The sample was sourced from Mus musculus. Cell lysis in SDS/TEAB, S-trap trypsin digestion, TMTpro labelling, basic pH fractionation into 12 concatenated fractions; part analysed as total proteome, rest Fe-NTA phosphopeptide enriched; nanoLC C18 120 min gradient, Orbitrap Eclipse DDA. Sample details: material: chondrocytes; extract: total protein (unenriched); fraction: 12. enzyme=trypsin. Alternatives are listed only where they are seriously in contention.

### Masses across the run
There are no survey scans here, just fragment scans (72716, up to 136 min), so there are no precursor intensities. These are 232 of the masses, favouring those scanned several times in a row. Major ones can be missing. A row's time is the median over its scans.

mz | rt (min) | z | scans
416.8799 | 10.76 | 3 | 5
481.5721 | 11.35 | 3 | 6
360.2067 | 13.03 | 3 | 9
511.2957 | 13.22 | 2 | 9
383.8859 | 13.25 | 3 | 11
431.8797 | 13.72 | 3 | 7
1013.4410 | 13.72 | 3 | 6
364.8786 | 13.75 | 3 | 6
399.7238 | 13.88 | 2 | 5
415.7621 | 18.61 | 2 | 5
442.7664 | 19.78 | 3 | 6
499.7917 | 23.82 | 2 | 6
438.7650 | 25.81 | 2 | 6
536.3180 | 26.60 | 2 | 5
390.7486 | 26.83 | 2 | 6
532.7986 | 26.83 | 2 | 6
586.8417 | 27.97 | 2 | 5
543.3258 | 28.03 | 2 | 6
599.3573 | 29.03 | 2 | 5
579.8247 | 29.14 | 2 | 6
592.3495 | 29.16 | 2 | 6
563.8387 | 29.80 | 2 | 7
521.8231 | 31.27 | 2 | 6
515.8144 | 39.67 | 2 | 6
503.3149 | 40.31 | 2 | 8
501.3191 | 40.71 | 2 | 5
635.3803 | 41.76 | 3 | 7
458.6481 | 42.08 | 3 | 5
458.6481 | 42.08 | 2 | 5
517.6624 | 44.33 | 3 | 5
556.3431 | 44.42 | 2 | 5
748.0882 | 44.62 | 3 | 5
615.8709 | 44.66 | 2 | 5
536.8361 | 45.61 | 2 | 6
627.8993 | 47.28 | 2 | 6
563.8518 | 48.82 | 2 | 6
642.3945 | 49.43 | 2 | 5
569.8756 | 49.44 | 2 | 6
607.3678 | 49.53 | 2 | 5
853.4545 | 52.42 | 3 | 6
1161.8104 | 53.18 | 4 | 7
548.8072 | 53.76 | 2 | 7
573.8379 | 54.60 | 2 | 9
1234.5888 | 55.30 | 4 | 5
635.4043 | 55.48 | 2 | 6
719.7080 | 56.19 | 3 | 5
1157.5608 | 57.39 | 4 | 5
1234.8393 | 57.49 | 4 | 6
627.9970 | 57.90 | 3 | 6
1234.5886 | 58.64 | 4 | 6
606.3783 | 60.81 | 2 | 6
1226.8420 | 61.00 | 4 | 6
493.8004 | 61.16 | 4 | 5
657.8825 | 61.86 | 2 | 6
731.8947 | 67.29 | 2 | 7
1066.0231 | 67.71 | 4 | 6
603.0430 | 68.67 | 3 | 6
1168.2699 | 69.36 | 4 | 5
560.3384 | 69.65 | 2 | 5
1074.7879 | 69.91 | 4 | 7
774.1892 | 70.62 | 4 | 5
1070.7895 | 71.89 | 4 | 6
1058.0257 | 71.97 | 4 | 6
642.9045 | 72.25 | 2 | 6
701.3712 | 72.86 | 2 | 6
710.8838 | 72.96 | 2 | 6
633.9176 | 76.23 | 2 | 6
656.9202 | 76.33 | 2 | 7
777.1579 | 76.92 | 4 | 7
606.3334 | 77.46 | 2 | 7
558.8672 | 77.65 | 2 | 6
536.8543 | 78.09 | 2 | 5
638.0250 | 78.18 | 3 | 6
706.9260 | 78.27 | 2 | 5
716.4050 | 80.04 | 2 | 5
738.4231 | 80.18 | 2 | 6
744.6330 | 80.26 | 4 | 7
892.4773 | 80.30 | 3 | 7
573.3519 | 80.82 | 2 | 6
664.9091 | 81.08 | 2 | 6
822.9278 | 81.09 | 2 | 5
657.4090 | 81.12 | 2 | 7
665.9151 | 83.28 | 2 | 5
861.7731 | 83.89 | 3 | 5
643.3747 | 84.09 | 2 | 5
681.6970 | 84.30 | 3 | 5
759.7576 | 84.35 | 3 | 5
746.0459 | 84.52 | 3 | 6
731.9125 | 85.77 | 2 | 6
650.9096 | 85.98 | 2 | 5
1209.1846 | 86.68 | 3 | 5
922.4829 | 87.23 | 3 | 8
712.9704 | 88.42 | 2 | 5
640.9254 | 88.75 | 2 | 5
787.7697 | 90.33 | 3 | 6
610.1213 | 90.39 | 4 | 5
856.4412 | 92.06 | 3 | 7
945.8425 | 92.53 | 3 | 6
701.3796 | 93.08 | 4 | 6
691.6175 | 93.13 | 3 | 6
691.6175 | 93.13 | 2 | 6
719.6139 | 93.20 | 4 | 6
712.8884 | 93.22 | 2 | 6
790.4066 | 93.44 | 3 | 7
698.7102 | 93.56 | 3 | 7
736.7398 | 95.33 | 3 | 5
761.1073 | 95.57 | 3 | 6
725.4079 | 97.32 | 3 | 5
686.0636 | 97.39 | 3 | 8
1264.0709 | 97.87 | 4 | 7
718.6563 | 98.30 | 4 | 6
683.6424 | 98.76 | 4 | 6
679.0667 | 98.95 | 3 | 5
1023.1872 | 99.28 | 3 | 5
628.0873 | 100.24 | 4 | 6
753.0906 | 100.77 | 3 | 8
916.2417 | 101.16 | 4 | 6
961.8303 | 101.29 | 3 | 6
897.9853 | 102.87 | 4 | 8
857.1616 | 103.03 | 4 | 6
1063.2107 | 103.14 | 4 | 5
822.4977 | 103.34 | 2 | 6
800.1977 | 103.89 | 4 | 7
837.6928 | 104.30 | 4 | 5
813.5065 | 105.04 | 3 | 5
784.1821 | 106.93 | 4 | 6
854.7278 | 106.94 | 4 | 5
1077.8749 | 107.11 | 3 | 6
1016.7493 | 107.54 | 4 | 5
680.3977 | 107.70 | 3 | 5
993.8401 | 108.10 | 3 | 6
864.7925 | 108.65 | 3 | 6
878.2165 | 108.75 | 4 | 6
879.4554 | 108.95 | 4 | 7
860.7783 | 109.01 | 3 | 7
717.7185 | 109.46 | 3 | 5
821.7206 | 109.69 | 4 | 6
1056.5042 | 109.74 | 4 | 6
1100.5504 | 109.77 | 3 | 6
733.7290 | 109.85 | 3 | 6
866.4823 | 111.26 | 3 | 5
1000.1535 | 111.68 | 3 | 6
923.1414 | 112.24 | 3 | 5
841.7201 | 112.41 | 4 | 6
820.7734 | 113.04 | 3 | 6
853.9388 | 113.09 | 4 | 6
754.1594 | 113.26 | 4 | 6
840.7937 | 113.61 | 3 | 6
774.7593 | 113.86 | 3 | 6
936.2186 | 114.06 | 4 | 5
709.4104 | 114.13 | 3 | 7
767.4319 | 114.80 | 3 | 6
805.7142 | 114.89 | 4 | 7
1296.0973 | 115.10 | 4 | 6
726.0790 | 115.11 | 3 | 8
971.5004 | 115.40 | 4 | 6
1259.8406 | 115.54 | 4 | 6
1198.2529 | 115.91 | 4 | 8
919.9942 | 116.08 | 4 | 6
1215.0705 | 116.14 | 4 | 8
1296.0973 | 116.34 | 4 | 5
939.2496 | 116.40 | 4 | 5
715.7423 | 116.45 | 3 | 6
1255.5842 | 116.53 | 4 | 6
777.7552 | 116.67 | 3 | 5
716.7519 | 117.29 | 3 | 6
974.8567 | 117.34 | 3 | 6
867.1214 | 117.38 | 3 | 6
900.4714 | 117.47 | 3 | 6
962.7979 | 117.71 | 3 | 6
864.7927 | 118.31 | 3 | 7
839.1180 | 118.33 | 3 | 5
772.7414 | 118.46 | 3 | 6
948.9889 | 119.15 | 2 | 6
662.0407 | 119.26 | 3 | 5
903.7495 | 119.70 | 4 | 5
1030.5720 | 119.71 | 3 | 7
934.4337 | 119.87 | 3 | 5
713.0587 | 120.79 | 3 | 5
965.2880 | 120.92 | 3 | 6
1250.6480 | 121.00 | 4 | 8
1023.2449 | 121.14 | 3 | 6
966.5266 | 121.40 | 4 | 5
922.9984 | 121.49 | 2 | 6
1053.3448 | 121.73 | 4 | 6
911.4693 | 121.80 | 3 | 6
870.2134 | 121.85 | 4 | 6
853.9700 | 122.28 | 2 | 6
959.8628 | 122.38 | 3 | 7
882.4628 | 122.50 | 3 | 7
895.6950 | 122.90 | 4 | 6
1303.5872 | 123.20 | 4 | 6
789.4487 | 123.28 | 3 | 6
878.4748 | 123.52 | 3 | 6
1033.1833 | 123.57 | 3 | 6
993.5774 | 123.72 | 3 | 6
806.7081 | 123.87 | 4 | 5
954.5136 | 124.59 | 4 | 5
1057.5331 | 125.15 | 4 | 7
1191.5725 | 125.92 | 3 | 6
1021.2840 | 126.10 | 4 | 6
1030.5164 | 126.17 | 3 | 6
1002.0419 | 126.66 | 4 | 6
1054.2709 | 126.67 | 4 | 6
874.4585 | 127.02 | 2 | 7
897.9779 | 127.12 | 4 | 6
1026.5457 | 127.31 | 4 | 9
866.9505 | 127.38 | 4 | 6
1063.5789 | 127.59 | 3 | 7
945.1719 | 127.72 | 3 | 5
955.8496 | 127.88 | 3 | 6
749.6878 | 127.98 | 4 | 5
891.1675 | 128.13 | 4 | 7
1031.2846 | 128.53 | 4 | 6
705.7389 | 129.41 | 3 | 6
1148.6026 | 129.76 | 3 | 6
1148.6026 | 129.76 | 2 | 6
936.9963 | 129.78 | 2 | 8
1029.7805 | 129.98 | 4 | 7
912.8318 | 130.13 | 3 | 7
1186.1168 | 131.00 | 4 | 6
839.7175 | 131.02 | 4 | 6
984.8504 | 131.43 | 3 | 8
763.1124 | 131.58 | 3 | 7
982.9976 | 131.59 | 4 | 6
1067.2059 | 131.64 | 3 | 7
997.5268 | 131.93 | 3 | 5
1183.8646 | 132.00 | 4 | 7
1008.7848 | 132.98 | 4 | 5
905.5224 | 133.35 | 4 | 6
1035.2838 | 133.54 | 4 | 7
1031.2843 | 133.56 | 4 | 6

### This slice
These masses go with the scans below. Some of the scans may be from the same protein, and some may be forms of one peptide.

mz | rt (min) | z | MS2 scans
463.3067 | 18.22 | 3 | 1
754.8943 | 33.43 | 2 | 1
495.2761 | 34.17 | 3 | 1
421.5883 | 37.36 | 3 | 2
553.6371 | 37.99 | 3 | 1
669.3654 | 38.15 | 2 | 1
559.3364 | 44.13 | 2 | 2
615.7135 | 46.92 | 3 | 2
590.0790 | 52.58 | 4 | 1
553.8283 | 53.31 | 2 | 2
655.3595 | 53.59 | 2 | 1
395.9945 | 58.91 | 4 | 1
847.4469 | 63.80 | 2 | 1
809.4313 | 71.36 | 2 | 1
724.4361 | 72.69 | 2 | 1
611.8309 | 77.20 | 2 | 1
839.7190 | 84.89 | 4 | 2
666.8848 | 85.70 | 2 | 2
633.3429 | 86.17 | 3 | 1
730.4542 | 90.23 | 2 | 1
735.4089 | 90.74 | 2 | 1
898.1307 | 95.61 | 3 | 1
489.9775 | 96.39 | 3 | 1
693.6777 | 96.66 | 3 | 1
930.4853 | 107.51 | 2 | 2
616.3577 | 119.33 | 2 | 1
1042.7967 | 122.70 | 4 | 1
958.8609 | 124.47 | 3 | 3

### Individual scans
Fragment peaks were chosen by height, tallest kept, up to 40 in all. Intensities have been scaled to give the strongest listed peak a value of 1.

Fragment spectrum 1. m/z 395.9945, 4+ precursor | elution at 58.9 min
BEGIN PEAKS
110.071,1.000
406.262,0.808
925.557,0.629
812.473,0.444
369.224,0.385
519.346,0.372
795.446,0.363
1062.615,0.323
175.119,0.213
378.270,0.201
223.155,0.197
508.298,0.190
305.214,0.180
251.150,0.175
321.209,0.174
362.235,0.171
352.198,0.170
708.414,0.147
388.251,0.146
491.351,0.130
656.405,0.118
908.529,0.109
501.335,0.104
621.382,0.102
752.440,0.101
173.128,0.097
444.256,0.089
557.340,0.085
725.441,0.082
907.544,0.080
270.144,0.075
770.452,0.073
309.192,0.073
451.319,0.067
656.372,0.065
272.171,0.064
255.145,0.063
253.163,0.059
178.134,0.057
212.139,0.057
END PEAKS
Assignments:
* 175.119 = y1 +R
* 272.171 = y2 +P
* 369.224 = y3 +P
* 725.441 = y6 +SIR
* 812.473 = y7 +S
* 925.557 = y8 +L
* 309.192 = y8(3+)
* 1062.615 = y9 +H
* 406.262 = b1 +(tmtpro)-T
* 519.346 = b2 +I
* 656.405 = b3 +H
* 255.145 = y2-NH3
* 352.198 = y3-NH3
* 508.298 = y4-NH3
* 621.382 = y5-NH3
* 708.414 = y6-NH3
* 795.446 = y7-NH3
* 907.544 = y8-H2O
* 908.529 = y8-NH3
* 501.335 = b2-H2O
* 378.270 = a1
* 491.351 = a2
* 223.155 = internal IH-CO
* 251.150 = internal IH
* 444.256 = internal SSIR
* 110.071 = H immonium
* 305.214 = cleaved tag
Match: (tmtpro)-TIHLSSIRPPR (confidence 99%)
Source protein: Staphylococcal nuclease domain-containing protein 1 (Snd1, Q78PY7)

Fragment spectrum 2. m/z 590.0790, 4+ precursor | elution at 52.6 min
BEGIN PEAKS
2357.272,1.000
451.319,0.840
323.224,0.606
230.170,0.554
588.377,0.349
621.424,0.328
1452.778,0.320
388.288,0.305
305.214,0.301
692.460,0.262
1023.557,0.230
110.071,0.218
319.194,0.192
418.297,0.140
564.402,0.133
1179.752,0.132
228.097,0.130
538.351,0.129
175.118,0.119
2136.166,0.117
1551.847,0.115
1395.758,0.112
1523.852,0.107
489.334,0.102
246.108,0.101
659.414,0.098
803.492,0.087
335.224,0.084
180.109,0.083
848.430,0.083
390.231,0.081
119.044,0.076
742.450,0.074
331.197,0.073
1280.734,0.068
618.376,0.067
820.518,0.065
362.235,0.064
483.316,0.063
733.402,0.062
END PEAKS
Assignments:
* 451.319 = y1 +K(tmtpro)
* 588.377 = y2 +H
* 659.414 = y3 +A
* 418.297 = b1 +(tmtpro)-L
* 489.334 = b2 +A
* 618.376 = b3 +E
* 733.402 = b4 +D
* 848.430 = b5 +D
* 1280.734 = b6 +K(tmtpro)
* 1395.758 = b7 +D
* 1452.778 = b8 +G
* 1551.847 = b9 +V
* 742.450 = y4-CH4SO
* 1523.852 = a9
* 110.071 = H immonium
* 305.214 = cleaved tag
Match: (tmtpro)-LAEDDK(tmtpro)DGVM(ox)AHK(tmtpro) (confidence 99%)
Source protein: Ubiquitin carboxyl-terminal hydrolase 9X (Usp9x, P70398) (or a close relative)

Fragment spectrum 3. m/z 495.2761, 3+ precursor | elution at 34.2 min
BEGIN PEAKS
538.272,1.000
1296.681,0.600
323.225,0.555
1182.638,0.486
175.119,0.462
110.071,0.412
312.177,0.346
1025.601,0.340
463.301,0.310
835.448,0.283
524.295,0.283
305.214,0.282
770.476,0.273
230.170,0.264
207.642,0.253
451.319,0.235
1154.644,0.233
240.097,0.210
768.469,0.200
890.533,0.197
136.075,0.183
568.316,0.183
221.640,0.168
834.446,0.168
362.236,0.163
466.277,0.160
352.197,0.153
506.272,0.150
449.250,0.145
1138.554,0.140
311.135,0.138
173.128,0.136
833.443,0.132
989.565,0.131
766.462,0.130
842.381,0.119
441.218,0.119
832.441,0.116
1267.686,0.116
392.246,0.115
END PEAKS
Assignments: none made
Match: none found

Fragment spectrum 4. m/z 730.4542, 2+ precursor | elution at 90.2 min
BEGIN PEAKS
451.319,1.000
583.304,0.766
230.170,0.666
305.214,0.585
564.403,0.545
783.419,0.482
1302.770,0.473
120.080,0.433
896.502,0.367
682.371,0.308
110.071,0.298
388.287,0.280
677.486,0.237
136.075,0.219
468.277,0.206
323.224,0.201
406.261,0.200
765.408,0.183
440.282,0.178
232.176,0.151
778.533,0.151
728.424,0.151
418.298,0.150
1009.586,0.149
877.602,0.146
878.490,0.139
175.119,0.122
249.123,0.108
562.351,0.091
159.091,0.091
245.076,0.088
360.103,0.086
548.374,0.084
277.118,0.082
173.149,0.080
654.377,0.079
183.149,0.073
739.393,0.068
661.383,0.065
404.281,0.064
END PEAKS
Assignments:
* 451.319 = y1 +K(tmtpro)
* 564.403 = y2 +L
* 677.486 = y3 +L
* 778.533 = y4 +T
* 877.602 = y5 +V
* 468.277 = b1 +(tmtpro)-Y
* 583.304 = b2 +D
* 682.371 = b3 +V
* 783.419 = b4 +T
* 896.502 = b5 +L
* 1009.586 = b6 +L
* 765.408 = b4-H2O
* 878.490 = b5-H2O
* 440.282 = a1
* 654.377 = a3
* 136.075 = Y immonium
* 305.214 = cleaved tag
Match: (tmtpro)-YDVTLLK(tmtpro) (confidence 99%)
Source protein: UDP-glucose:glycoprotein glucosyltransferase 1 (Uggt2, E9Q4X2)

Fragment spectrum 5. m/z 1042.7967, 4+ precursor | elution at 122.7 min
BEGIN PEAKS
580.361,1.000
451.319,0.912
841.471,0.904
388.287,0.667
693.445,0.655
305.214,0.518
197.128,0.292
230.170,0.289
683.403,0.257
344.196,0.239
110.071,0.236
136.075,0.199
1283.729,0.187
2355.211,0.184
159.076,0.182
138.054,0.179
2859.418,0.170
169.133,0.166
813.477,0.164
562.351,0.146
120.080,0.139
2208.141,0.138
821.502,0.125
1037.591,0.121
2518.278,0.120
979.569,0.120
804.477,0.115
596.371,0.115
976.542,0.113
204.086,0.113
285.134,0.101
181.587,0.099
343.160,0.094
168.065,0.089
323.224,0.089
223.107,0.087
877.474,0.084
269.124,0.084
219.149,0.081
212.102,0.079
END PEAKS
Assignments:
* 451.319 = y1 +K(tmtpro)
* 580.361 = y2 +E
* 693.445 = y3 +L
* 821.502 = y4 +Q
* 979.569 = y6 +GT
* 159.076 = b2 +SA
* 841.471 = b5 +SYK(tmtpro)
* 1037.591 = b7 +PV
* 1283.729 = b9 +FV
* 2208.141 = b17
* 2355.211 = b18 +F
* 2518.278 = b19 +Y
* 562.351 = y2-H2O
* 804.477 = y4-NH3
* 813.477 = a5
* 169.133 = internal PV-CO
* 197.128 = internal PV
* 285.134 = internal HF
* 343.160 = internal VQD
* 344.196 = internal PVF
* 596.371 = internal YK(tmtpro)
* 683.403 = internal SYK(tmtpro)
* 110.071 = H immonium
* 120.080 = F immonium
* 136.075 = Y immonium
* 305.214 = cleaved tag
Match: SASYK(tmtpro)PVFVTEITDDLHFYVQDVETGTQLEK(tmtpro) (confidence 90%)
Source protein: Staphylococcal nuclease domain-containing protein 1 (Snd1, Q78PY7)

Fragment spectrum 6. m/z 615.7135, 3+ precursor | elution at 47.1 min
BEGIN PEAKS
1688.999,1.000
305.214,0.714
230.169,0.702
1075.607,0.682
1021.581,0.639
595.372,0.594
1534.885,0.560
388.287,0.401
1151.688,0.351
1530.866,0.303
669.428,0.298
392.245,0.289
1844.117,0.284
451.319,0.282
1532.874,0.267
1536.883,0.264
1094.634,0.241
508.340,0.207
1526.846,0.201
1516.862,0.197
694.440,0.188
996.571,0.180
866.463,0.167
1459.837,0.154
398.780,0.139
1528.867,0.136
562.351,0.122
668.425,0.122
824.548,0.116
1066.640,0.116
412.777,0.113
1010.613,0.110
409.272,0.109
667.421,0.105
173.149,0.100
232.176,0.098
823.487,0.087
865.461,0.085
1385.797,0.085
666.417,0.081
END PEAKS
Assignments:
* 451.319 = y1 +K(tmtpro)
* 508.340 = y2 +G
* 595.372 = y3 +S
* 694.440 = y4 +V
* 823.487 = y5 +E
* 1021.581 = y7 +PT
* 392.245 = b1 +(tmtpro)-S
* 824.548 = b2 +K(tmtpro)
* 412.777 = b2(2+)
* 1151.688 = b5 +PTE
* 305.214 = cleaved tag
Match: (tmtpro)-SK(tmtpro)PTEVSGK(tmtpro) (confidence 99%)
Source protein: Transferrin receptor protein 1 (Tfrc, Q62351)

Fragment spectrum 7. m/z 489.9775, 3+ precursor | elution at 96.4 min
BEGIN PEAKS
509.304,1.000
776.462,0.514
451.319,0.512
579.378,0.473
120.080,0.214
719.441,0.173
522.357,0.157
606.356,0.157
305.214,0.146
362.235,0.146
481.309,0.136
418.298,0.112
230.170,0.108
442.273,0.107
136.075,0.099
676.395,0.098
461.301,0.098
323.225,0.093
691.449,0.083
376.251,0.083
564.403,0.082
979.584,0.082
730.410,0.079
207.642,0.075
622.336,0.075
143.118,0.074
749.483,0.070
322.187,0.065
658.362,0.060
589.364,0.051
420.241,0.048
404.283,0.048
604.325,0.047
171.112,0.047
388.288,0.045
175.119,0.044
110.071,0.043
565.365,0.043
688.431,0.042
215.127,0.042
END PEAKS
Assignments:
* 451.319 = y1 +K(tmtpro)
* 522.357 = y2 +A
* 579.378 = y3 +G
* 749.483 = y5 +GL
* 362.235 = b1 +(tmtpro)-G
* 509.304 = b2 +F
* 606.356 = b3 +P
* 719.441 = b4 +L
* 776.462 = b5 +G
* 481.309 = a2
* 691.449 = a4
* 143.118 = internal LG-CO
* 171.112 = internal LG
* 120.080 = F immonium
* 305.214 = cleaved tag
Match: (tmtpro)-GFPLGLGAK(tmtpro) (confidence 99%)
Source protein: Isoform 2 of SLAIN motif-containing protein 2 (Slain2, Q8CI08-2) (or a close relative)

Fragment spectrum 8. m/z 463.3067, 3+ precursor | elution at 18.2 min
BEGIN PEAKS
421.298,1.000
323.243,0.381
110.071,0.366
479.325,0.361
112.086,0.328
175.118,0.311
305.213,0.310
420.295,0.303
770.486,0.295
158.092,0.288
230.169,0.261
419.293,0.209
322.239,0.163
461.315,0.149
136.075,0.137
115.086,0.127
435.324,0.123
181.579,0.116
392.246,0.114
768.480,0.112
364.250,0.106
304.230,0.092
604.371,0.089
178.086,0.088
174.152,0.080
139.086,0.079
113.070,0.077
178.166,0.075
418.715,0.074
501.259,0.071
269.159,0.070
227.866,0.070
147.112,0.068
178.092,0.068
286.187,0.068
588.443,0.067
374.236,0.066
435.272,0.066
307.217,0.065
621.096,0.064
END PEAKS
Assignments: none made
Match: not identified

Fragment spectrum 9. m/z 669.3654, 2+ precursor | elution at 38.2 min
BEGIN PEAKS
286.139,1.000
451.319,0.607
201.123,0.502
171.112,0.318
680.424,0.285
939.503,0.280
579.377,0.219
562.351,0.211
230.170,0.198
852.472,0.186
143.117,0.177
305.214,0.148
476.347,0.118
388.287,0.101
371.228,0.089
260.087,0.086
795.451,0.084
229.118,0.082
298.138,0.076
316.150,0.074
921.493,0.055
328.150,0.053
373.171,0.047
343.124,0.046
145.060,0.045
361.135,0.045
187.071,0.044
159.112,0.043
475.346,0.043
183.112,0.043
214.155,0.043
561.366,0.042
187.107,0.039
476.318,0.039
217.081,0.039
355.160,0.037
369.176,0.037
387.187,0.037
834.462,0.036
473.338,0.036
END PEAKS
Assignments:
* 451.319 = y1 +K(tmtpro)
* 579.377 = y2 +Q
* 680.424 = y3 +T
* 795.451 = y4 +D
* 852.472 = y5 +G
* 939.503 = y6 +S
* 171.112 = b2 +VA
* 286.139 = b3 +D
* 561.366 = y2-H2O
* 562.351 = y2-NH3
* 834.462 = y5-H2O
* 921.493 = y6-H2O
* 143.117 = a2
* 145.060 = internal SG
* 183.112 = internal IS-H2O
* 187.071 = internal AD
* 201.123 = internal IS
* 217.081 = internal DT
* 229.118 = internal DI
* 260.087 = internal SGD
* 298.138 = internal DIS-H2O
* 316.150 = internal DIS
* 361.135 = internal SGDT
* 373.171 = internal DISG
* 387.187 = internal ADIS
* 305.214 = cleaved tag
Match: VADISGDTQK(tmtpro) (confidence 99%)
Source protein: Staphylococcal nuclease domain-containing protein 1 (Snd1, Q78PY7)

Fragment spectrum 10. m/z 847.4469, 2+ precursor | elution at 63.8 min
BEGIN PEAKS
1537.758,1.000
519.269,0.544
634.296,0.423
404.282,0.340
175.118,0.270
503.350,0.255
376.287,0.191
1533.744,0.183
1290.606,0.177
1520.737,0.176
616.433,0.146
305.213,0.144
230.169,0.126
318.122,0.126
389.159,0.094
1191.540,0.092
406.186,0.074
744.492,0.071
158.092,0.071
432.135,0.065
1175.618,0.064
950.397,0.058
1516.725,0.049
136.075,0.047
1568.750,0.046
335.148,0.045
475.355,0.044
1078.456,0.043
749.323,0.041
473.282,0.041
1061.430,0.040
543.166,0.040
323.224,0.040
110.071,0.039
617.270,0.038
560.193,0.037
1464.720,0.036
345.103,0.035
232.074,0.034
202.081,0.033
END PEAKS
Assignments:
* 175.118 = y1 +R
* 335.148 = y2 +C(cam)
* 406.186 = y3 +A
* 519.269 = y4 +I
* 634.296 = y5 +D
* 749.323 = y6 +D
* 950.397 = y8 +SN
* 1078.456 = y9 +Q
* 1191.540 = y10 +I
* 1290.606 = y11 +V
* 404.282 = b1 +(tmtpro)-V
* 503.350 = b2 +V
* 616.433 = b3 +I
* 744.492 = b4 +Q
* 1175.618 = b8
* 158.092 = y1-NH3
* 318.122 = y2-NH3
* 389.159 = y3-NH3
* 617.270 = y5-NH3
* 1061.430 = y9-NH3
* 376.287 = a1
* 475.355 = a2
* 202.081 = internal SN
* 232.074 = internal AC(cam)
* 345.103 = internal NDD
* 432.135 = internal SNDD
* 305.213 = cleaved tag
Match: (tmtpro)-VVIQSNDDIAC(cam)R (confidence 99%)
Source protein: Ubiquitin carboxyl-terminal hydrolase 9X (Usp9x, P70398)

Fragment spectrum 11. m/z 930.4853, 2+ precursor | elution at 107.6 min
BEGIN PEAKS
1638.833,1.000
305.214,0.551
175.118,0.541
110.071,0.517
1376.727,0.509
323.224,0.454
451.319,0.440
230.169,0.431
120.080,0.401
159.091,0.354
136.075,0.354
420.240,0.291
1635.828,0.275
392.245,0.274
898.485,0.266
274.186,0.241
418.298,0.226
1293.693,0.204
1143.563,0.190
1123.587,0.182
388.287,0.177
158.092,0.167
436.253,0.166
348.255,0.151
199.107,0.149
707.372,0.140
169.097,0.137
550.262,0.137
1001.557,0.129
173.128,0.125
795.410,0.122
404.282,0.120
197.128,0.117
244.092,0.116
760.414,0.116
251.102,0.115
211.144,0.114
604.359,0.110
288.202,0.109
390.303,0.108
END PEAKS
Assignments:
* 175.118 = y1 +R
* 795.410 = y6
* 1123.587 = y9 +SLQ
* 1293.693 = y11 +GL
* 420.240 = b1 +(tmtpro)-D
* 158.092 = y1-NH3
* 1376.727 = y12-CH4SO
* 760.414 = b5-CH4SO
* 1001.557 = b7-CH4SO
* 392.245 = a1
* 898.485 = prec-CH4SO(2+)
* 550.262 = internal WLYS
* 136.075 = Y immonium
* 159.091 = W immonium
* 305.214 = cleaved tag
Match: (tmtpro)-DM(ox)GLSLQWLYSAR (confidence 90%)
Source protein: Transferrin receptor protein 1 (Tfrc, Q62351)

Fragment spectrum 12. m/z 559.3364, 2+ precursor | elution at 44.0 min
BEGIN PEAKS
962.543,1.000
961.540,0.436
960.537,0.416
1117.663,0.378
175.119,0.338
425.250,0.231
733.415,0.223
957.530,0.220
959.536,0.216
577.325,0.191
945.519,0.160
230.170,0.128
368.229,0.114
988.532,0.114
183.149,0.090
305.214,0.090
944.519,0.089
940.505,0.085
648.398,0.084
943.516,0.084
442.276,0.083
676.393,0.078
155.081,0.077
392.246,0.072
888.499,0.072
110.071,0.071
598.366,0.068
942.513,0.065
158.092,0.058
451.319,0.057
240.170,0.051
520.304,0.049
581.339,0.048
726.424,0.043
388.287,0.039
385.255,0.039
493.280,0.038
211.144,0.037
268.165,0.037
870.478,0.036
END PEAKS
Assignments:
* 175.119 = y1 +R
* 385.255 = y3 +PI
* 442.276 = y4 +G
* 598.366 = y6 +GV
* 726.424 = y7 +Q
* 392.246 = b1 +(tmtpro)-S
* 520.304 = b2 +Q
* 577.325 = b3 +G
* 676.393 = b4 +V
* 733.415 = b5 +G
* 158.092 = y1-NH3
* 368.229 = y3-NH3
* 425.250 = y4-NH3
* 581.339 = y6-NH3
* 648.398 = a4
* 1117.663 = prec
* 268.165 = internal GPI
* 305.214 = cleaved tag
Match: (tmtpro)-SQGVGPIR (confidence 99%)
Source protein: Golgi-associated PDZ and coiled-coil motif-containing protein (Gopc, Q8BH60)

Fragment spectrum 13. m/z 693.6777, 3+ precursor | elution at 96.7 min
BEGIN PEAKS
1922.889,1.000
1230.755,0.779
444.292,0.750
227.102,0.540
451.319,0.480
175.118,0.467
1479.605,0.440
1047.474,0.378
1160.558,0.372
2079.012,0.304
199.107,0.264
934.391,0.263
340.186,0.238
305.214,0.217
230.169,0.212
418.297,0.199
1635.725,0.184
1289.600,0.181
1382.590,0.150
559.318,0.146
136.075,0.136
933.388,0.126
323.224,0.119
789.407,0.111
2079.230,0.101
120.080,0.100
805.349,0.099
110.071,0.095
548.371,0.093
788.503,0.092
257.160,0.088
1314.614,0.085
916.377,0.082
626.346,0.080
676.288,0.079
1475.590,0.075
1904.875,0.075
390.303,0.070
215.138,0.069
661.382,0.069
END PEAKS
Assignments:
* 175.118 = y1 +R
* 676.288 = y5
* 805.349 = y6 +Q(deam)
* 934.391 = y7 +E
* 1047.474 = y8 +L
* 1160.558 = y9 +L
* 1289.600 = y10 +E
* 1904.875 = b14
* 916.377 = y7-H2O
Match: (tmtpro)-M(ox)AAVPELLEQ(deam)QEEDR (confidence 55%); else (tmtpro)-M(ox)AAVPELLEQQ(deam)EEDR (confidence 10%); else other (confidence 35%)
The site of the modification is ambiguous.
Source protein: Sorting nexin-5 (Snx5, Q9D8U8), if the peptide is right

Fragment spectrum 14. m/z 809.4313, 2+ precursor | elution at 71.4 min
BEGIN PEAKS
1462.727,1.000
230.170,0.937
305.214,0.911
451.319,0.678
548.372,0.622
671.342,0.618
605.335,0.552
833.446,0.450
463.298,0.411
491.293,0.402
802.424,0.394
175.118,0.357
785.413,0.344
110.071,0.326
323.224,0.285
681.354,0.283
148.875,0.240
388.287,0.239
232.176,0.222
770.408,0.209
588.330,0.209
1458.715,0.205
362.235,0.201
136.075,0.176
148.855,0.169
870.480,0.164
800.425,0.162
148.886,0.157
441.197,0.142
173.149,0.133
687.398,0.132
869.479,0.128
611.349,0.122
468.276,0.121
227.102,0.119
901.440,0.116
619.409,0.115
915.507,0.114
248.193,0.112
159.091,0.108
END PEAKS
Assignments:
* 451.319 = y1 +K(tmtpro)
* 611.349 = y2 +C(cam)
* 785.413 = y4 +SS
* 491.293 = b1 +(tmtpro)-W
* 605.335 = b2 +N
* 833.446 = b4 +ID
* 681.354 = y3-NH3
* 463.298 = a1
* 800.425 = prec-H2O(2+)
* 159.091 = W immonium
* 305.214 = cleaved tag
Match: (tmtpro)-WNIDSSC(cam)K(tmtpro) (confidence 99%)
Source protein: Transferrin receptor protein 1 (Tfrc, Q62351)

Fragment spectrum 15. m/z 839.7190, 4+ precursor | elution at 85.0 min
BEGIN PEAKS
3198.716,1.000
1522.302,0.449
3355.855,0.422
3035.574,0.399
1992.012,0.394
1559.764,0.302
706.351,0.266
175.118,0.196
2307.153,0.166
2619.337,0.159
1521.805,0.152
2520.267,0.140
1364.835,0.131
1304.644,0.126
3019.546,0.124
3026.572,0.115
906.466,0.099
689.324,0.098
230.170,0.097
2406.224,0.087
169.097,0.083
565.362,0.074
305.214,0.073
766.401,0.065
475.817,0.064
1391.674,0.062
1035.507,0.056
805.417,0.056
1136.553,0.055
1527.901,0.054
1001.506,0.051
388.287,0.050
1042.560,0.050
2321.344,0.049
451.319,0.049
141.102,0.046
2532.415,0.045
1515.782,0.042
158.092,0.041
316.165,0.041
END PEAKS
Assignments:
* 175.118 = y1 +R
* 706.351 = y6
* 805.417 = y7 +V
* 906.466 = y8 +T
* 1035.507 = y9 +E
* 1136.553 = y10 +T
* 1304.644 = y12 +PA
* 1391.674 = y13 +S
* 1559.764 = y15 +PA
* 1992.012 = y18 +YIR
* 2307.153 = y21 +TVD
* 2406.224 = y22 +V
* 2520.267 = y23 +N
* 2619.337 = y24 +V
* 475.817 = b3(2+) +(tmtpro)-K(tmtpro)VN
* 1364.835 = b7
* 1527.901 = b8 +Y
* 2321.344 = b16
* 158.092 = y1-NH3
* 689.324 = y6-NH3
* 3355.855 = prec
* 141.102 = internal PA-CO
* 169.097 = internal PA
* 316.165 = internal PAF
* 305.214 = cleaved tag
Match: (tmtpro)-K(tmtpro)VNVTVDYIRPASPATETVPAFSER (confidence 99%)
Source protein: Staphylococcal nuclease domain-containing protein 1 (Snd1, Q78PY7)

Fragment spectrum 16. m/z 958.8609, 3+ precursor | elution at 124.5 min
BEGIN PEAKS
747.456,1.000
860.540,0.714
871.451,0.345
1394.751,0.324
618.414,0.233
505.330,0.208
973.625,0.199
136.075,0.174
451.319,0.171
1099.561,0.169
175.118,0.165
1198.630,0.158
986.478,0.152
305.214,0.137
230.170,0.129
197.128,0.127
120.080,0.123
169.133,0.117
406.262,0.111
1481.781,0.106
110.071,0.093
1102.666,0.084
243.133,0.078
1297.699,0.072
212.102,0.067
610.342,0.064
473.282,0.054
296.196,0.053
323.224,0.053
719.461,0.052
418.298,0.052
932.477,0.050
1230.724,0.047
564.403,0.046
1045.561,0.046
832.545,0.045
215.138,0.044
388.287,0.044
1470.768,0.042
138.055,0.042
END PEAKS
Assignments:
* 175.118 = y1 +R
* 473.282 = y4 +NAI
* 610.342 = y5 +H
* 871.451 = y7 +NF
* 986.478 = y8 +D
* 1099.561 = y9 +I
* 1198.630 = y10 +V
* 1297.699 = y11 +V
* 1394.751 = y12 +P
* 1481.781 = y13 +S
* 406.262 = b1 +(tmtpro)-T
* 505.330 = b2 +V
* 618.414 = b3 +L
* 747.456 = b4 +E
* 860.540 = b5 +L
* 973.625 = b6 +L
* 1102.666 = b7 +E
* 1230.724 = b9 +AG
* 719.461 = a4
* 832.545 = a5
* 169.133 = internal PV-CO
* 197.128 = internal PV
* 215.138 = internal LE-CO
* 243.133 = internal LE
* 296.196 = internal PVV
* 110.071 = H immonium
* 120.080 = F immonium
* 136.075 = Y immonium
* 305.214 = cleaved tag
Match: (tmtpro)-TVLELLEAGYSPVVIDNFHNAIR (confidence 99%)
Source protein: UDP-glucose 4-epimerase (Gale, Q8R059)

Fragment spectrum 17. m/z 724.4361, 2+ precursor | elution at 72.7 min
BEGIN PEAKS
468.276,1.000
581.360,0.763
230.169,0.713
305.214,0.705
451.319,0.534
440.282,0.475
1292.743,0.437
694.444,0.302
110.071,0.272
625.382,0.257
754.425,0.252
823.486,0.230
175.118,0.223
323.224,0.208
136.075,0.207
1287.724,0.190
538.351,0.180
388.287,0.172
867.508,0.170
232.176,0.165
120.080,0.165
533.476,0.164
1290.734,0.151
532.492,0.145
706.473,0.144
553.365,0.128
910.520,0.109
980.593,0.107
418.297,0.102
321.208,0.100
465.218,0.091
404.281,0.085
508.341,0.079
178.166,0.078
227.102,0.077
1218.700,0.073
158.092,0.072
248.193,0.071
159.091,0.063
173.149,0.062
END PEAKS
Assignments:
* 451.319 = y1 +K(tmtpro)
* 538.351 = y2 +S
* 625.382 = y3 +S
* 754.425 = y4 +E
* 867.508 = y5 +I
* 980.593 = y6 +L
* 468.276 = b1 +(tmtpro)-Y
* 581.360 = b2 +L
* 694.444 = b3 +I
* 823.486 = b4 +E
* 910.520 = b5 +S
* 440.282 = a1
* 553.365 = a2
* 136.075 = Y immonium
* 305.214 = cleaved tag
Match: (tmtpro)-YLIESSK(tmtpro) (confidence 99%)
Source protein: UDP-glucose:glycoprotein glucosyltransferase 1 (Uggt2, E9Q4X2)

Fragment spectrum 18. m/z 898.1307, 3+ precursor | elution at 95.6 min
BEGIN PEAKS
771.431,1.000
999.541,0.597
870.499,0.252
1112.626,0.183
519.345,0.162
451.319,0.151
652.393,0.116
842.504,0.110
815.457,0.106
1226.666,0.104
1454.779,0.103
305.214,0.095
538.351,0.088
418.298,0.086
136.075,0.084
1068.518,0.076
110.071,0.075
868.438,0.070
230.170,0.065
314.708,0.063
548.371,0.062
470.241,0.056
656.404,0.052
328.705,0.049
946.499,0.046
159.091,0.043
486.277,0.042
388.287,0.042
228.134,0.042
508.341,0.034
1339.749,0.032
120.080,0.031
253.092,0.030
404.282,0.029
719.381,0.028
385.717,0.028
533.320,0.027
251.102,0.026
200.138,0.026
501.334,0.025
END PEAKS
Assignments:
* 451.319 = y1 +K(tmtpro)
* 538.351 = y2 +S
* 652.393 = y3 +N
* 815.457 = y4 +Y
* 946.499 = y5 +M
* 418.298 = b1 +(tmtpro)-L
* 519.345 = b2 +T
* 656.404 = b3 +H
* 328.705 = b3(2+)
* 771.431 = b4 +D
* 870.499 = b5 +V
* 999.541 = b6 +E
* 1112.626 = b7 +L
* 1226.666 = b8 +N
* 1339.749 = b9 +L
* 1454.779 = b10 +D
* 501.334 = b2-H2O
* 719.381 = b10-NH3(2+)
* 842.504 = a5
* 200.138 = internal LN-CO
* 228.134 = internal LN
* 253.092 = internal HD
* 110.071 = H immonium
* 136.075 = Y immonium
* 305.214 = cleaved tag
Match: (tmtpro)-LTHDVELNLDYEMYNSK(tmtpro) (confidence 99%)
Source protein: Transferrin receptor protein 1 (Tfrc, Q62351)

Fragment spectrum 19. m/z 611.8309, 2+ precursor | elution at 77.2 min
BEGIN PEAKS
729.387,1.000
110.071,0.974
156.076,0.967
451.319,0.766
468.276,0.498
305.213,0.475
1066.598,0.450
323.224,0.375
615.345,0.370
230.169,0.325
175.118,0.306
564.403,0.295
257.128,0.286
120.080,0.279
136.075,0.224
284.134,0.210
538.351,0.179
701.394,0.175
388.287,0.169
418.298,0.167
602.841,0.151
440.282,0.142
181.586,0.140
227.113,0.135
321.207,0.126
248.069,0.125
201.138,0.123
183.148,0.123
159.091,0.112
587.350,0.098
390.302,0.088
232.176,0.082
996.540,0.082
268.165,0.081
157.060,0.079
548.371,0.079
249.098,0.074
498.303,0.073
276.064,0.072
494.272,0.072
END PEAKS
Assignments:
* 156.076 = y1 +H
* 227.113 = y2 +A
* 284.134 = y3 +G
* 494.272 = y5 +PI
* 468.276 = b1 +(tmtpro)-Y
* 615.345 = b2 +F
* 729.387 = b3 +N
* 996.540 = b6 +PIG
* 440.282 = a1
* 587.350 = a2
* 701.394 = a3
* 268.165 = internal PIG
* 110.071 = H immonium
* 120.080 = F immonium
* 136.075 = Y immonium
* 305.213 = cleaved tag
Match: (tmtpro)-YFNPIGAH (confidence 99%)
Source protein: UDP-glucose 4-epimerase (Gale, Q8R059)

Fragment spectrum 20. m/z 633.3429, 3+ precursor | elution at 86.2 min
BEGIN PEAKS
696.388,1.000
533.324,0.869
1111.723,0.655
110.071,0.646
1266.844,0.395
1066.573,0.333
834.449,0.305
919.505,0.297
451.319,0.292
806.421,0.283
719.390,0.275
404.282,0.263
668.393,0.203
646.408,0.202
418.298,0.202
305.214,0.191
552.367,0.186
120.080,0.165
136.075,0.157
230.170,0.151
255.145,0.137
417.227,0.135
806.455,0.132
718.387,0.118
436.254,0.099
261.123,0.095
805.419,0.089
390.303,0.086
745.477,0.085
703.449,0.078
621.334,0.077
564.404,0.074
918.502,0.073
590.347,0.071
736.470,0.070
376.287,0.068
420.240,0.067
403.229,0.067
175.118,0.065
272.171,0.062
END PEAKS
Assignments:
* 175.118 = y1 +R
* 272.171 = y2 +P
* 621.334 = y5 +YVS
* 718.387 = y6 +P
* 805.419 = y7 +S
* 918.502 = y8 +L
* 404.282 = b1 +(tmtpro)-V
* 533.324 = b2 +E
* 696.388 = b3 +Y
* 417.227 = b4(2+) +H
* 255.145 = y2-NH3
* 376.287 = a1
* 668.393 = a3
* 261.123 = internal PY
* 110.071 = H immonium
* 120.080 = F immonium
* 136.075 = Y immonium
* 305.214 = cleaved tag
Match: (tmtpro)-VEYHFLSPYVSPR (confidence 99%)
Source protein: Transferrin receptor protein 1 (Tfrc, Q62351)

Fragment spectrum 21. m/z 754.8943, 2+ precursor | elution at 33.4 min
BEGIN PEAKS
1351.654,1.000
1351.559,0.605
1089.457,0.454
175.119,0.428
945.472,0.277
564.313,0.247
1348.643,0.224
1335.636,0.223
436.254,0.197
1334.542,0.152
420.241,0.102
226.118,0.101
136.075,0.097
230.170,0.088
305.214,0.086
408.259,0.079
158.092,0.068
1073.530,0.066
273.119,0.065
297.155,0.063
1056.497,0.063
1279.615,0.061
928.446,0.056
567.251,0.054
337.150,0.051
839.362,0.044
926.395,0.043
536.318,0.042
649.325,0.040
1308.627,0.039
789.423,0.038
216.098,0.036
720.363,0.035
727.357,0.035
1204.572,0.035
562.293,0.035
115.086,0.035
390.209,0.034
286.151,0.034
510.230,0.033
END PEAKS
Assignments:
* 175.119 = y1 +R
* 390.209 = y3 +SQ
* 562.293 = y5 +AT
* 649.325 = y6 +S
* 720.363 = y7 +A
* 945.472 = y9 +PQ
* 1073.530 = y10 +Q
* 436.254 = b1 +(tmtpro)-M
* 564.313 = b2 +Q
* 789.423 = b4 +PQ
* 158.092 = y1-NH3
* 286.151 = y2-NH3
* 928.446 = y9-NH3
* 1056.497 = y10-NH3
* 408.259 = a1
* 536.318 = a2
* 297.155 = internal PQA
* 305.214 = cleaved tag
Match: (tmtpro)-MQPQASATSQR (confidence 99%)
Source protein: Isoform 2 of SLAIN motif-containing protein 2 (Slain2, Q8CI08-2)

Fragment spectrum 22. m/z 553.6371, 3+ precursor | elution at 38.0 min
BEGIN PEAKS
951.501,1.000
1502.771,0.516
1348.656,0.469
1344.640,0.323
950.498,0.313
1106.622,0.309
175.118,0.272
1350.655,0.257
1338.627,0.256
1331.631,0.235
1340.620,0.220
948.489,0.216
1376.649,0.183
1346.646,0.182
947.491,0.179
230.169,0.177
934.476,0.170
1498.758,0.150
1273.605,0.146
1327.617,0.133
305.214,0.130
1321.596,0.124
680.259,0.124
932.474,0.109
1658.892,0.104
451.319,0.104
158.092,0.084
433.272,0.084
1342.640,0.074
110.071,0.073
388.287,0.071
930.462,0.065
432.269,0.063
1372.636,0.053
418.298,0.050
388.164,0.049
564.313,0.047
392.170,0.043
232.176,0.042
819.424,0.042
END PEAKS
Assignments:
* 175.118 = y1 +R
* 392.170 = y3 +GC(cam)
* 680.259 = y5 +QC(cam)
* 418.298 = b1 +(tmtpro)-L
* 158.092 = y1-NH3
* 1658.892 = prec
* 305.214 = cleaved tag
Match: (tmtpro)-LK(tmtpro)EQC(cam)GC(cam)R (confidence 90%)
Source protein: UDP-glucose 4-epimerase (Gale, Q8R059)

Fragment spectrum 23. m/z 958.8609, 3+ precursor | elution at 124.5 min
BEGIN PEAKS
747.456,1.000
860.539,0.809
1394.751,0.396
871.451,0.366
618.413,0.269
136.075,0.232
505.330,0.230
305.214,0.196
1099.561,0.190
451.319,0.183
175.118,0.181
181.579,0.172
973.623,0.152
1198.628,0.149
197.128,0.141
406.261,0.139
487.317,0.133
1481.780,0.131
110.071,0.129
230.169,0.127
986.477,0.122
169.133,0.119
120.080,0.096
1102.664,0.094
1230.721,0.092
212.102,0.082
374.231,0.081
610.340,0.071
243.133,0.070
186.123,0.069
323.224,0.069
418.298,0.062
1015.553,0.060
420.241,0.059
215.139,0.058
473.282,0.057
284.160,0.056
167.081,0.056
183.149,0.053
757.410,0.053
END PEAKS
Same precursor as scan 16 and at about the same time. Recurring here: that scan's y4, y5, y7, y8, y9, y10, y12 and y13.
Assignments:
* 175.118 = y1 +R
* 473.282 = y4 +NAI
* 610.340 = y5 +H
* 757.410 = y6 +F
* 871.451 = y7 +N
* 986.477 = y8 +D
* 1099.561 = y9 +I
* 1198.628 = y10 +V
* 1394.751 = y12 +PV
* 1481.780 = y13 +S
* 406.261 = b1 +(tmtpro)-T
* 505.330 = b2 +V
* 618.413 = b3 +L
* 747.456 = b4 +E
* 860.539 = b5 +L
* 973.623 = b6 +L
* 1102.664 = b7 +E
* 1230.721 = b9 +AG
* 487.317 = b2-H2O
* 169.133 = internal PV-CO
* 197.128 = internal PV
* 215.139 = internal LE-CO
* 243.133 = internal LE
* 284.160 = internal SPV
* 110.071 = H immonium
* 120.080 = F immonium
* 136.075 = Y immonium
* 305.214 = cleaved tag
Match: (tmtpro)-TVLELLEAGYSPVVIDNFHNAIR (confidence 99%)
Source protein: UDP-glucose 4-epimerase (Gale, Q8R059)

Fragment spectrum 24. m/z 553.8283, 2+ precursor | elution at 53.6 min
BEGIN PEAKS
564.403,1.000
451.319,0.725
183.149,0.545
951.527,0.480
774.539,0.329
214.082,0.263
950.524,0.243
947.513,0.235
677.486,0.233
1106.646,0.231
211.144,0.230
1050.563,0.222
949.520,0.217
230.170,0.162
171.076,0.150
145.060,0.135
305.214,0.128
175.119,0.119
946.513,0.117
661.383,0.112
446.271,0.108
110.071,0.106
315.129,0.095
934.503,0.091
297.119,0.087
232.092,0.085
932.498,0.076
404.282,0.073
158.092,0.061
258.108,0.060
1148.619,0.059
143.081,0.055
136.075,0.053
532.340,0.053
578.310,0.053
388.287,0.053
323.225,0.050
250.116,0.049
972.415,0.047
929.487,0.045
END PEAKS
Assignments:
* 175.119 = y1 +R
* 446.271 = y4 +LTG
* 404.282 = b1 +(tmtpro)-V
* 532.340 = b2 +Q
* 661.383 = b3 +E
* 158.092 = y1-NH3
* 1106.646 = prec
* 305.214 = cleaved tag
Match: (tmtpro)-VQELTGR (confidence 85%); else other (confidence 15%)
Source protein: UDP-glucose 4-epimerase (Gale, Q8R059)

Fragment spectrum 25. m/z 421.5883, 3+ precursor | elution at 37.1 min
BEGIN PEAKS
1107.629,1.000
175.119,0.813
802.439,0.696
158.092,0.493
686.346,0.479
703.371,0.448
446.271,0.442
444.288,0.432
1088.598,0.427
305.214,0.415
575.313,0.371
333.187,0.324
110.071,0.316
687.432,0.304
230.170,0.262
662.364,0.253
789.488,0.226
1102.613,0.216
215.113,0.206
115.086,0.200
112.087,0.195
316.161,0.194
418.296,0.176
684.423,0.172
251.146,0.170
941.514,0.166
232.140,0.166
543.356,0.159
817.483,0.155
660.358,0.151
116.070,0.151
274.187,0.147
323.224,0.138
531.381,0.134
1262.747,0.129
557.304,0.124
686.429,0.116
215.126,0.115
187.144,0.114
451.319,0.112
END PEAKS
Relative to scan 24, this peptide measures about 156.10 Da heavier. Recurring here: that scan's y1 and y4. Moved by the same mass: that scan's b3 to 817.483 (b4 here).
Assignments:
* 175.119 = y1 +R
* 232.140 = y2 +G
* 333.187 = y3 +T
* 446.271 = y4 +L
* 575.313 = y5 +E
* 703.371 = y6 +Q
* 802.439 = y7 +V
* 817.483 = b4
* 158.092 = y1-NH3
* 215.113 = y2-NH3
* 316.161 = y3-NH3
* 215.126 = y4-NH3(2+)
* 557.304 = y5-H2O
* 686.346 = y6-NH3
* 543.356 = b2-NH3
* 789.488 = a4
* 1262.747 = prec
* 112.087 = R-NH3 immonium
* 305.214 = cleaved tag
Match: (tmtpro)-RVQELTGR (confidence 99%)
Source protein: UDP-glucose 4-epimerase (Gale, Q8R059)

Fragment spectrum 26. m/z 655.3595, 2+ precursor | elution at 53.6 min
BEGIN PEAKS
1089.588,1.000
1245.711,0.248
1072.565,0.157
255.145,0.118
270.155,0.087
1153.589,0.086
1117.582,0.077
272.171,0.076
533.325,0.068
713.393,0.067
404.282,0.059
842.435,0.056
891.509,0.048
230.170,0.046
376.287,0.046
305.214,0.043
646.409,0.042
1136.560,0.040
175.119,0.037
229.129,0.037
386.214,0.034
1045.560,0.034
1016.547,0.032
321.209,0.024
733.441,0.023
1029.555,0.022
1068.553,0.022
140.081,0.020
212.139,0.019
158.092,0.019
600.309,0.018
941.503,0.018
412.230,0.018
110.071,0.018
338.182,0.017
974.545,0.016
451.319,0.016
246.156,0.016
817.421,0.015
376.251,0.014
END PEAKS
Assignments:
* 175.119 = y1 +R
* 272.171 = y2 +P
* 404.282 = b1 +(tmtpro)-V
* 533.325 = b2 +E
* 646.409 = b3 +L
* 733.441 = b4 +S
* 891.509 = b6 +TG
* 158.092 = y1-NH3
* 255.145 = y2-NH3
* 412.230 = y4-CH4SO
* 600.309 = y6-CH4SO
* 713.393 = y7-CH4SO
* 842.435 = y8-CH4SO
* 974.545 = b7-CH4SO
* 1117.582 = b8-H2O
* 376.287 = a1
* 305.214 = cleaved tag
Match: (tmtpro)-VELSTGM(ox)PR (confidence 99%)
Source protein: Serine/arginine-rich splicing factor 7 (Srsf7, Q8BL97)

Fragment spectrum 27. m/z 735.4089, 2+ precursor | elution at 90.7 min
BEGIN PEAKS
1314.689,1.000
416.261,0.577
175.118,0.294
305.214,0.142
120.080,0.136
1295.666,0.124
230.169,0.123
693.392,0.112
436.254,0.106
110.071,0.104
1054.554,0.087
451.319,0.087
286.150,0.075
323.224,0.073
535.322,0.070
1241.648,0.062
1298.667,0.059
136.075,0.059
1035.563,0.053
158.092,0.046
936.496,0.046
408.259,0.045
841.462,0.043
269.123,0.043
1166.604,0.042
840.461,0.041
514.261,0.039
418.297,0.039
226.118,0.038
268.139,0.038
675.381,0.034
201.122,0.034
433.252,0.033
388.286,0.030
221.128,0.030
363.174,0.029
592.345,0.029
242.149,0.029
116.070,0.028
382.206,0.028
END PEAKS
Assignments:
* 175.118 = y1 +R
* 416.261 = y3 +LQ
* 436.254 = b1 +(tmtpro)-M
* 535.322 = b2 +V
* 592.345 = b3 +G
* 693.392 = b4 +T
* 840.461 = b5 +F
* 1054.554 = b7 +VD
* 158.092 = y1-NH3
* 286.150 = y2-NH3
* 514.261 = y4-NH3
* 675.381 = b4-H2O
* 408.259 = a1
* 242.149 = internal LQ
* 120.080 = F immonium
* 305.214 = cleaved tag
* 841.462 = b5 13C
Match: (tmtpro)-MVGTFVDLQR (confidence 99%)
Source protein: UDP-glucose:glycoprotein glucosyltransferase 1 (Uggt2, E9Q4X2)

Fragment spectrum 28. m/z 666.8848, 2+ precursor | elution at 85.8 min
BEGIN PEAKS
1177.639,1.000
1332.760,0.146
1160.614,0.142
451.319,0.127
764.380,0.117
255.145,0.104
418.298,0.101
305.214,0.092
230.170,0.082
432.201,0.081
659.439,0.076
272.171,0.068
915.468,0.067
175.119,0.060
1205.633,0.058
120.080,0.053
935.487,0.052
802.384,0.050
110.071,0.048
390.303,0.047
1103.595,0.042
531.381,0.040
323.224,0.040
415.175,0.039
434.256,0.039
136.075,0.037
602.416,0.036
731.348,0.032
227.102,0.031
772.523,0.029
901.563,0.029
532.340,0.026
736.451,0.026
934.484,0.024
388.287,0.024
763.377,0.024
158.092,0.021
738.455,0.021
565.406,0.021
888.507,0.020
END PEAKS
Assignments:
* 175.119 = y1 +R
* 272.171 = y2 +P
* 432.201 = y3 +C(cam)
* 731.348 = y6 +GIE
* 802.384 = y7 +A
* 915.468 = y8 +L
* 418.298 = b1 +(tmtpro)-L
* 531.381 = b2 +L
* 602.416 = b3 +A
* 659.439 = b4 +G
* 772.523 = b5 +I
* 901.563 = b6 +E
* 158.092 = y1-NH3
* 255.145 = y2-NH3
* 415.175 = y3-NH3
* 390.303 = a1
* 1332.760 = prec
* 305.214 = cleaved tag
Match: (tmtpro)-LLAGIEC(cam)PR (confidence 99%)
Source protein: Staphylococcal nuclease domain-containing protein 1 (Snd1, Q78PY7)

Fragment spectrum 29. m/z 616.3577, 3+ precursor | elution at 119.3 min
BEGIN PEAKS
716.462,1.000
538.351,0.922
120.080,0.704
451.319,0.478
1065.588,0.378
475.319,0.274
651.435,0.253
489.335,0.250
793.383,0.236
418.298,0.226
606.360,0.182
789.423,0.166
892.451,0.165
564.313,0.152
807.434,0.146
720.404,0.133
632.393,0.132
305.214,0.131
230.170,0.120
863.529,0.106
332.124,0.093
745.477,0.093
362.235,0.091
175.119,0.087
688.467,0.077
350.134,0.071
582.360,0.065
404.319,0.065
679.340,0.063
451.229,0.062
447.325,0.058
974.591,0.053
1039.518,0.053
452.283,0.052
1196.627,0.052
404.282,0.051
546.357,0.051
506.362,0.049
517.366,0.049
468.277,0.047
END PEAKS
Assignments:
* 451.319 = y1 +K(tmtpro)
* 538.351 = y2 +S
* 651.435 = y3 +I
* 418.298 = b1 +(tmtpro)-L
* 489.335 = b2 +A
* 716.462 = b4 +QV
* 863.529 = b5 +F
* 1065.588 = b7 +SD
* 1196.627 = b8 +M
* 688.467 = a4
* 332.124 = internal FSD-H2O
* 350.134 = internal FSD
* 120.080 = F immonium
* 305.214 = cleaved tag
Match: (tmtpro)-LAQVFSDMISK(tmtpro) (confidence 99%)
Source protein: Transferrin receptor protein 1 (Tfrc, Q62351)

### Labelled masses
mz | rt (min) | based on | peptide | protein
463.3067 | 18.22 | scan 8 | no label | -
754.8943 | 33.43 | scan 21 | (tmtpro)-MQPQASATSQR | Slain2
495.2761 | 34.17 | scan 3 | no label | -
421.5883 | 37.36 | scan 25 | (tmtpro)-RVQELTGR | Gale
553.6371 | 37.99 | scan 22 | (tmtpro)-LK(tmtpro)EQC(cam)GC(cam)R | Gale
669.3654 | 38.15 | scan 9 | VADISGDTQK(tmtpro) | Snd1
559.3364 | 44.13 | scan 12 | (tmtpro)-SQGVGPIR | Gopc
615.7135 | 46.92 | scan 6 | (tmtpro)-SK(tmtpro)PTEVSGK(tmtpro) | Tfrc
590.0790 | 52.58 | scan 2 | (tmtpro)-LAEDDK(tmtpro)DGVM(ox)AHK(tmtpro) | Usp9x (or a close relative)
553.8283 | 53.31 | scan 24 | (tmtpro)-VQELTGR | Gale
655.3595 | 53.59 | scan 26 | (tmtpro)-VELSTGM(ox)PR | Srsf7
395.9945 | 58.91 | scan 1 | (tmtpro)-TIHLSSIRPPR | Snd1
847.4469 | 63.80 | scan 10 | (tmtpro)-VVIQSNDDIAC(cam)R | Usp9x
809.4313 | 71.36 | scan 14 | (tmtpro)-WNIDSSC(cam)K(tmtpro) | Tfrc
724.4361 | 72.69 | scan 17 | (tmtpro)-YLIESSK(tmtpro) | Uggt2
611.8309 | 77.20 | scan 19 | (tmtpro)-YFNPIGAH | Gale
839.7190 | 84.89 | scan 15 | (tmtpro)-K(tmtpro)VNVTVDYIRPASPATETVPAFSER | Snd1
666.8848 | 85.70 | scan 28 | (tmtpro)-LLAGIEC(cam)PR | Snd1
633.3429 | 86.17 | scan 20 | (tmtpro)-VEYHFLSPYVSPR | Tfrc
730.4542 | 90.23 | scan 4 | (tmtpro)-YDVTLLK(tmtpro) | Uggt2
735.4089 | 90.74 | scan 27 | (tmtpro)-MVGTFVDLQR | Uggt2
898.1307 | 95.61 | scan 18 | (tmtpro)-LTHDVELNLDYEMYNSK(tmtpro) | Tfrc
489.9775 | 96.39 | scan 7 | (tmtpro)-GFPLGLGAK(tmtpro) | Slain2 (or a close relative)
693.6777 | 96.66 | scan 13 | (tmtpro)-M(ox)AAVPELLEQ(deam)QEEDR (uncertain) | Snx5, if the peptide is right
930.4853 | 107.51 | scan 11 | (tmtpro)-DM(ox)GLSLQWLYSAR | Tfrc
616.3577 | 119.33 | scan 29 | (tmtpro)-LAQVFSDMISK(tmtpro) | Tfrc
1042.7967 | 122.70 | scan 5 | SASYK(tmtpro)PVFVTEITDDLHFYVQDVETGTQLEK(tmtpro) | Snd1
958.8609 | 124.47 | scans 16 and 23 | (tmtpro)-TVLELLEAGYSPVVIDNFHNAIR | Gale

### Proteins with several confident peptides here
- Scans 1, 5, 9, 15 and 28: 5 peptides of Staphylococcal nuclease domain-containing protein 1 (Snd1, Q78PY7). These scans cover residues 367-377, 414-438, 504-513, 554-562 and 679-709 of its 910 residues.
- Scans 2 and 10: 2 peptides of Ubiquitin carboxyl-terminal hydrolase 9X (Usp9x, P70398). These scans cover residues 494-506 and 777-788 of its 2559 residues. 1 of the peptides could also come from a close relative.
- Scans 4, 17 and 27: 3 peptides of UDP-glucose:glycoprotein glucosyltransferase 1 (Uggt2, E9Q4X2). These scans cover residues 284-290, 636-645 and 931-937 of its 1504 residues.
- Scans 6, 11, 14, 18, 20 and 29: 6 peptides of Transferrin receptor protein 1 (Tfrc, Q62351). These scans cover residues 225-233, 359-366, 432-442, 604-620, 637-649 and 684-696 of its 763 residues.
- Scans 7 and 21: 2 peptides of Isoform 2 of SLAIN motif-containing protein 2 (Slain2, Q8CI08-2). These scans cover residues 66-74 and 448-458 of its 607 residues. 1 of the peptides could also come from a close relative.
- Scans 16, 19, 22, 23, 24 and 25: 5 peptides of UDP-glucose 4-epimerase (Gale, Q8R059). These scans cover residues 17-39, 50-57, 184-191 and 257-264 of its 347 residues.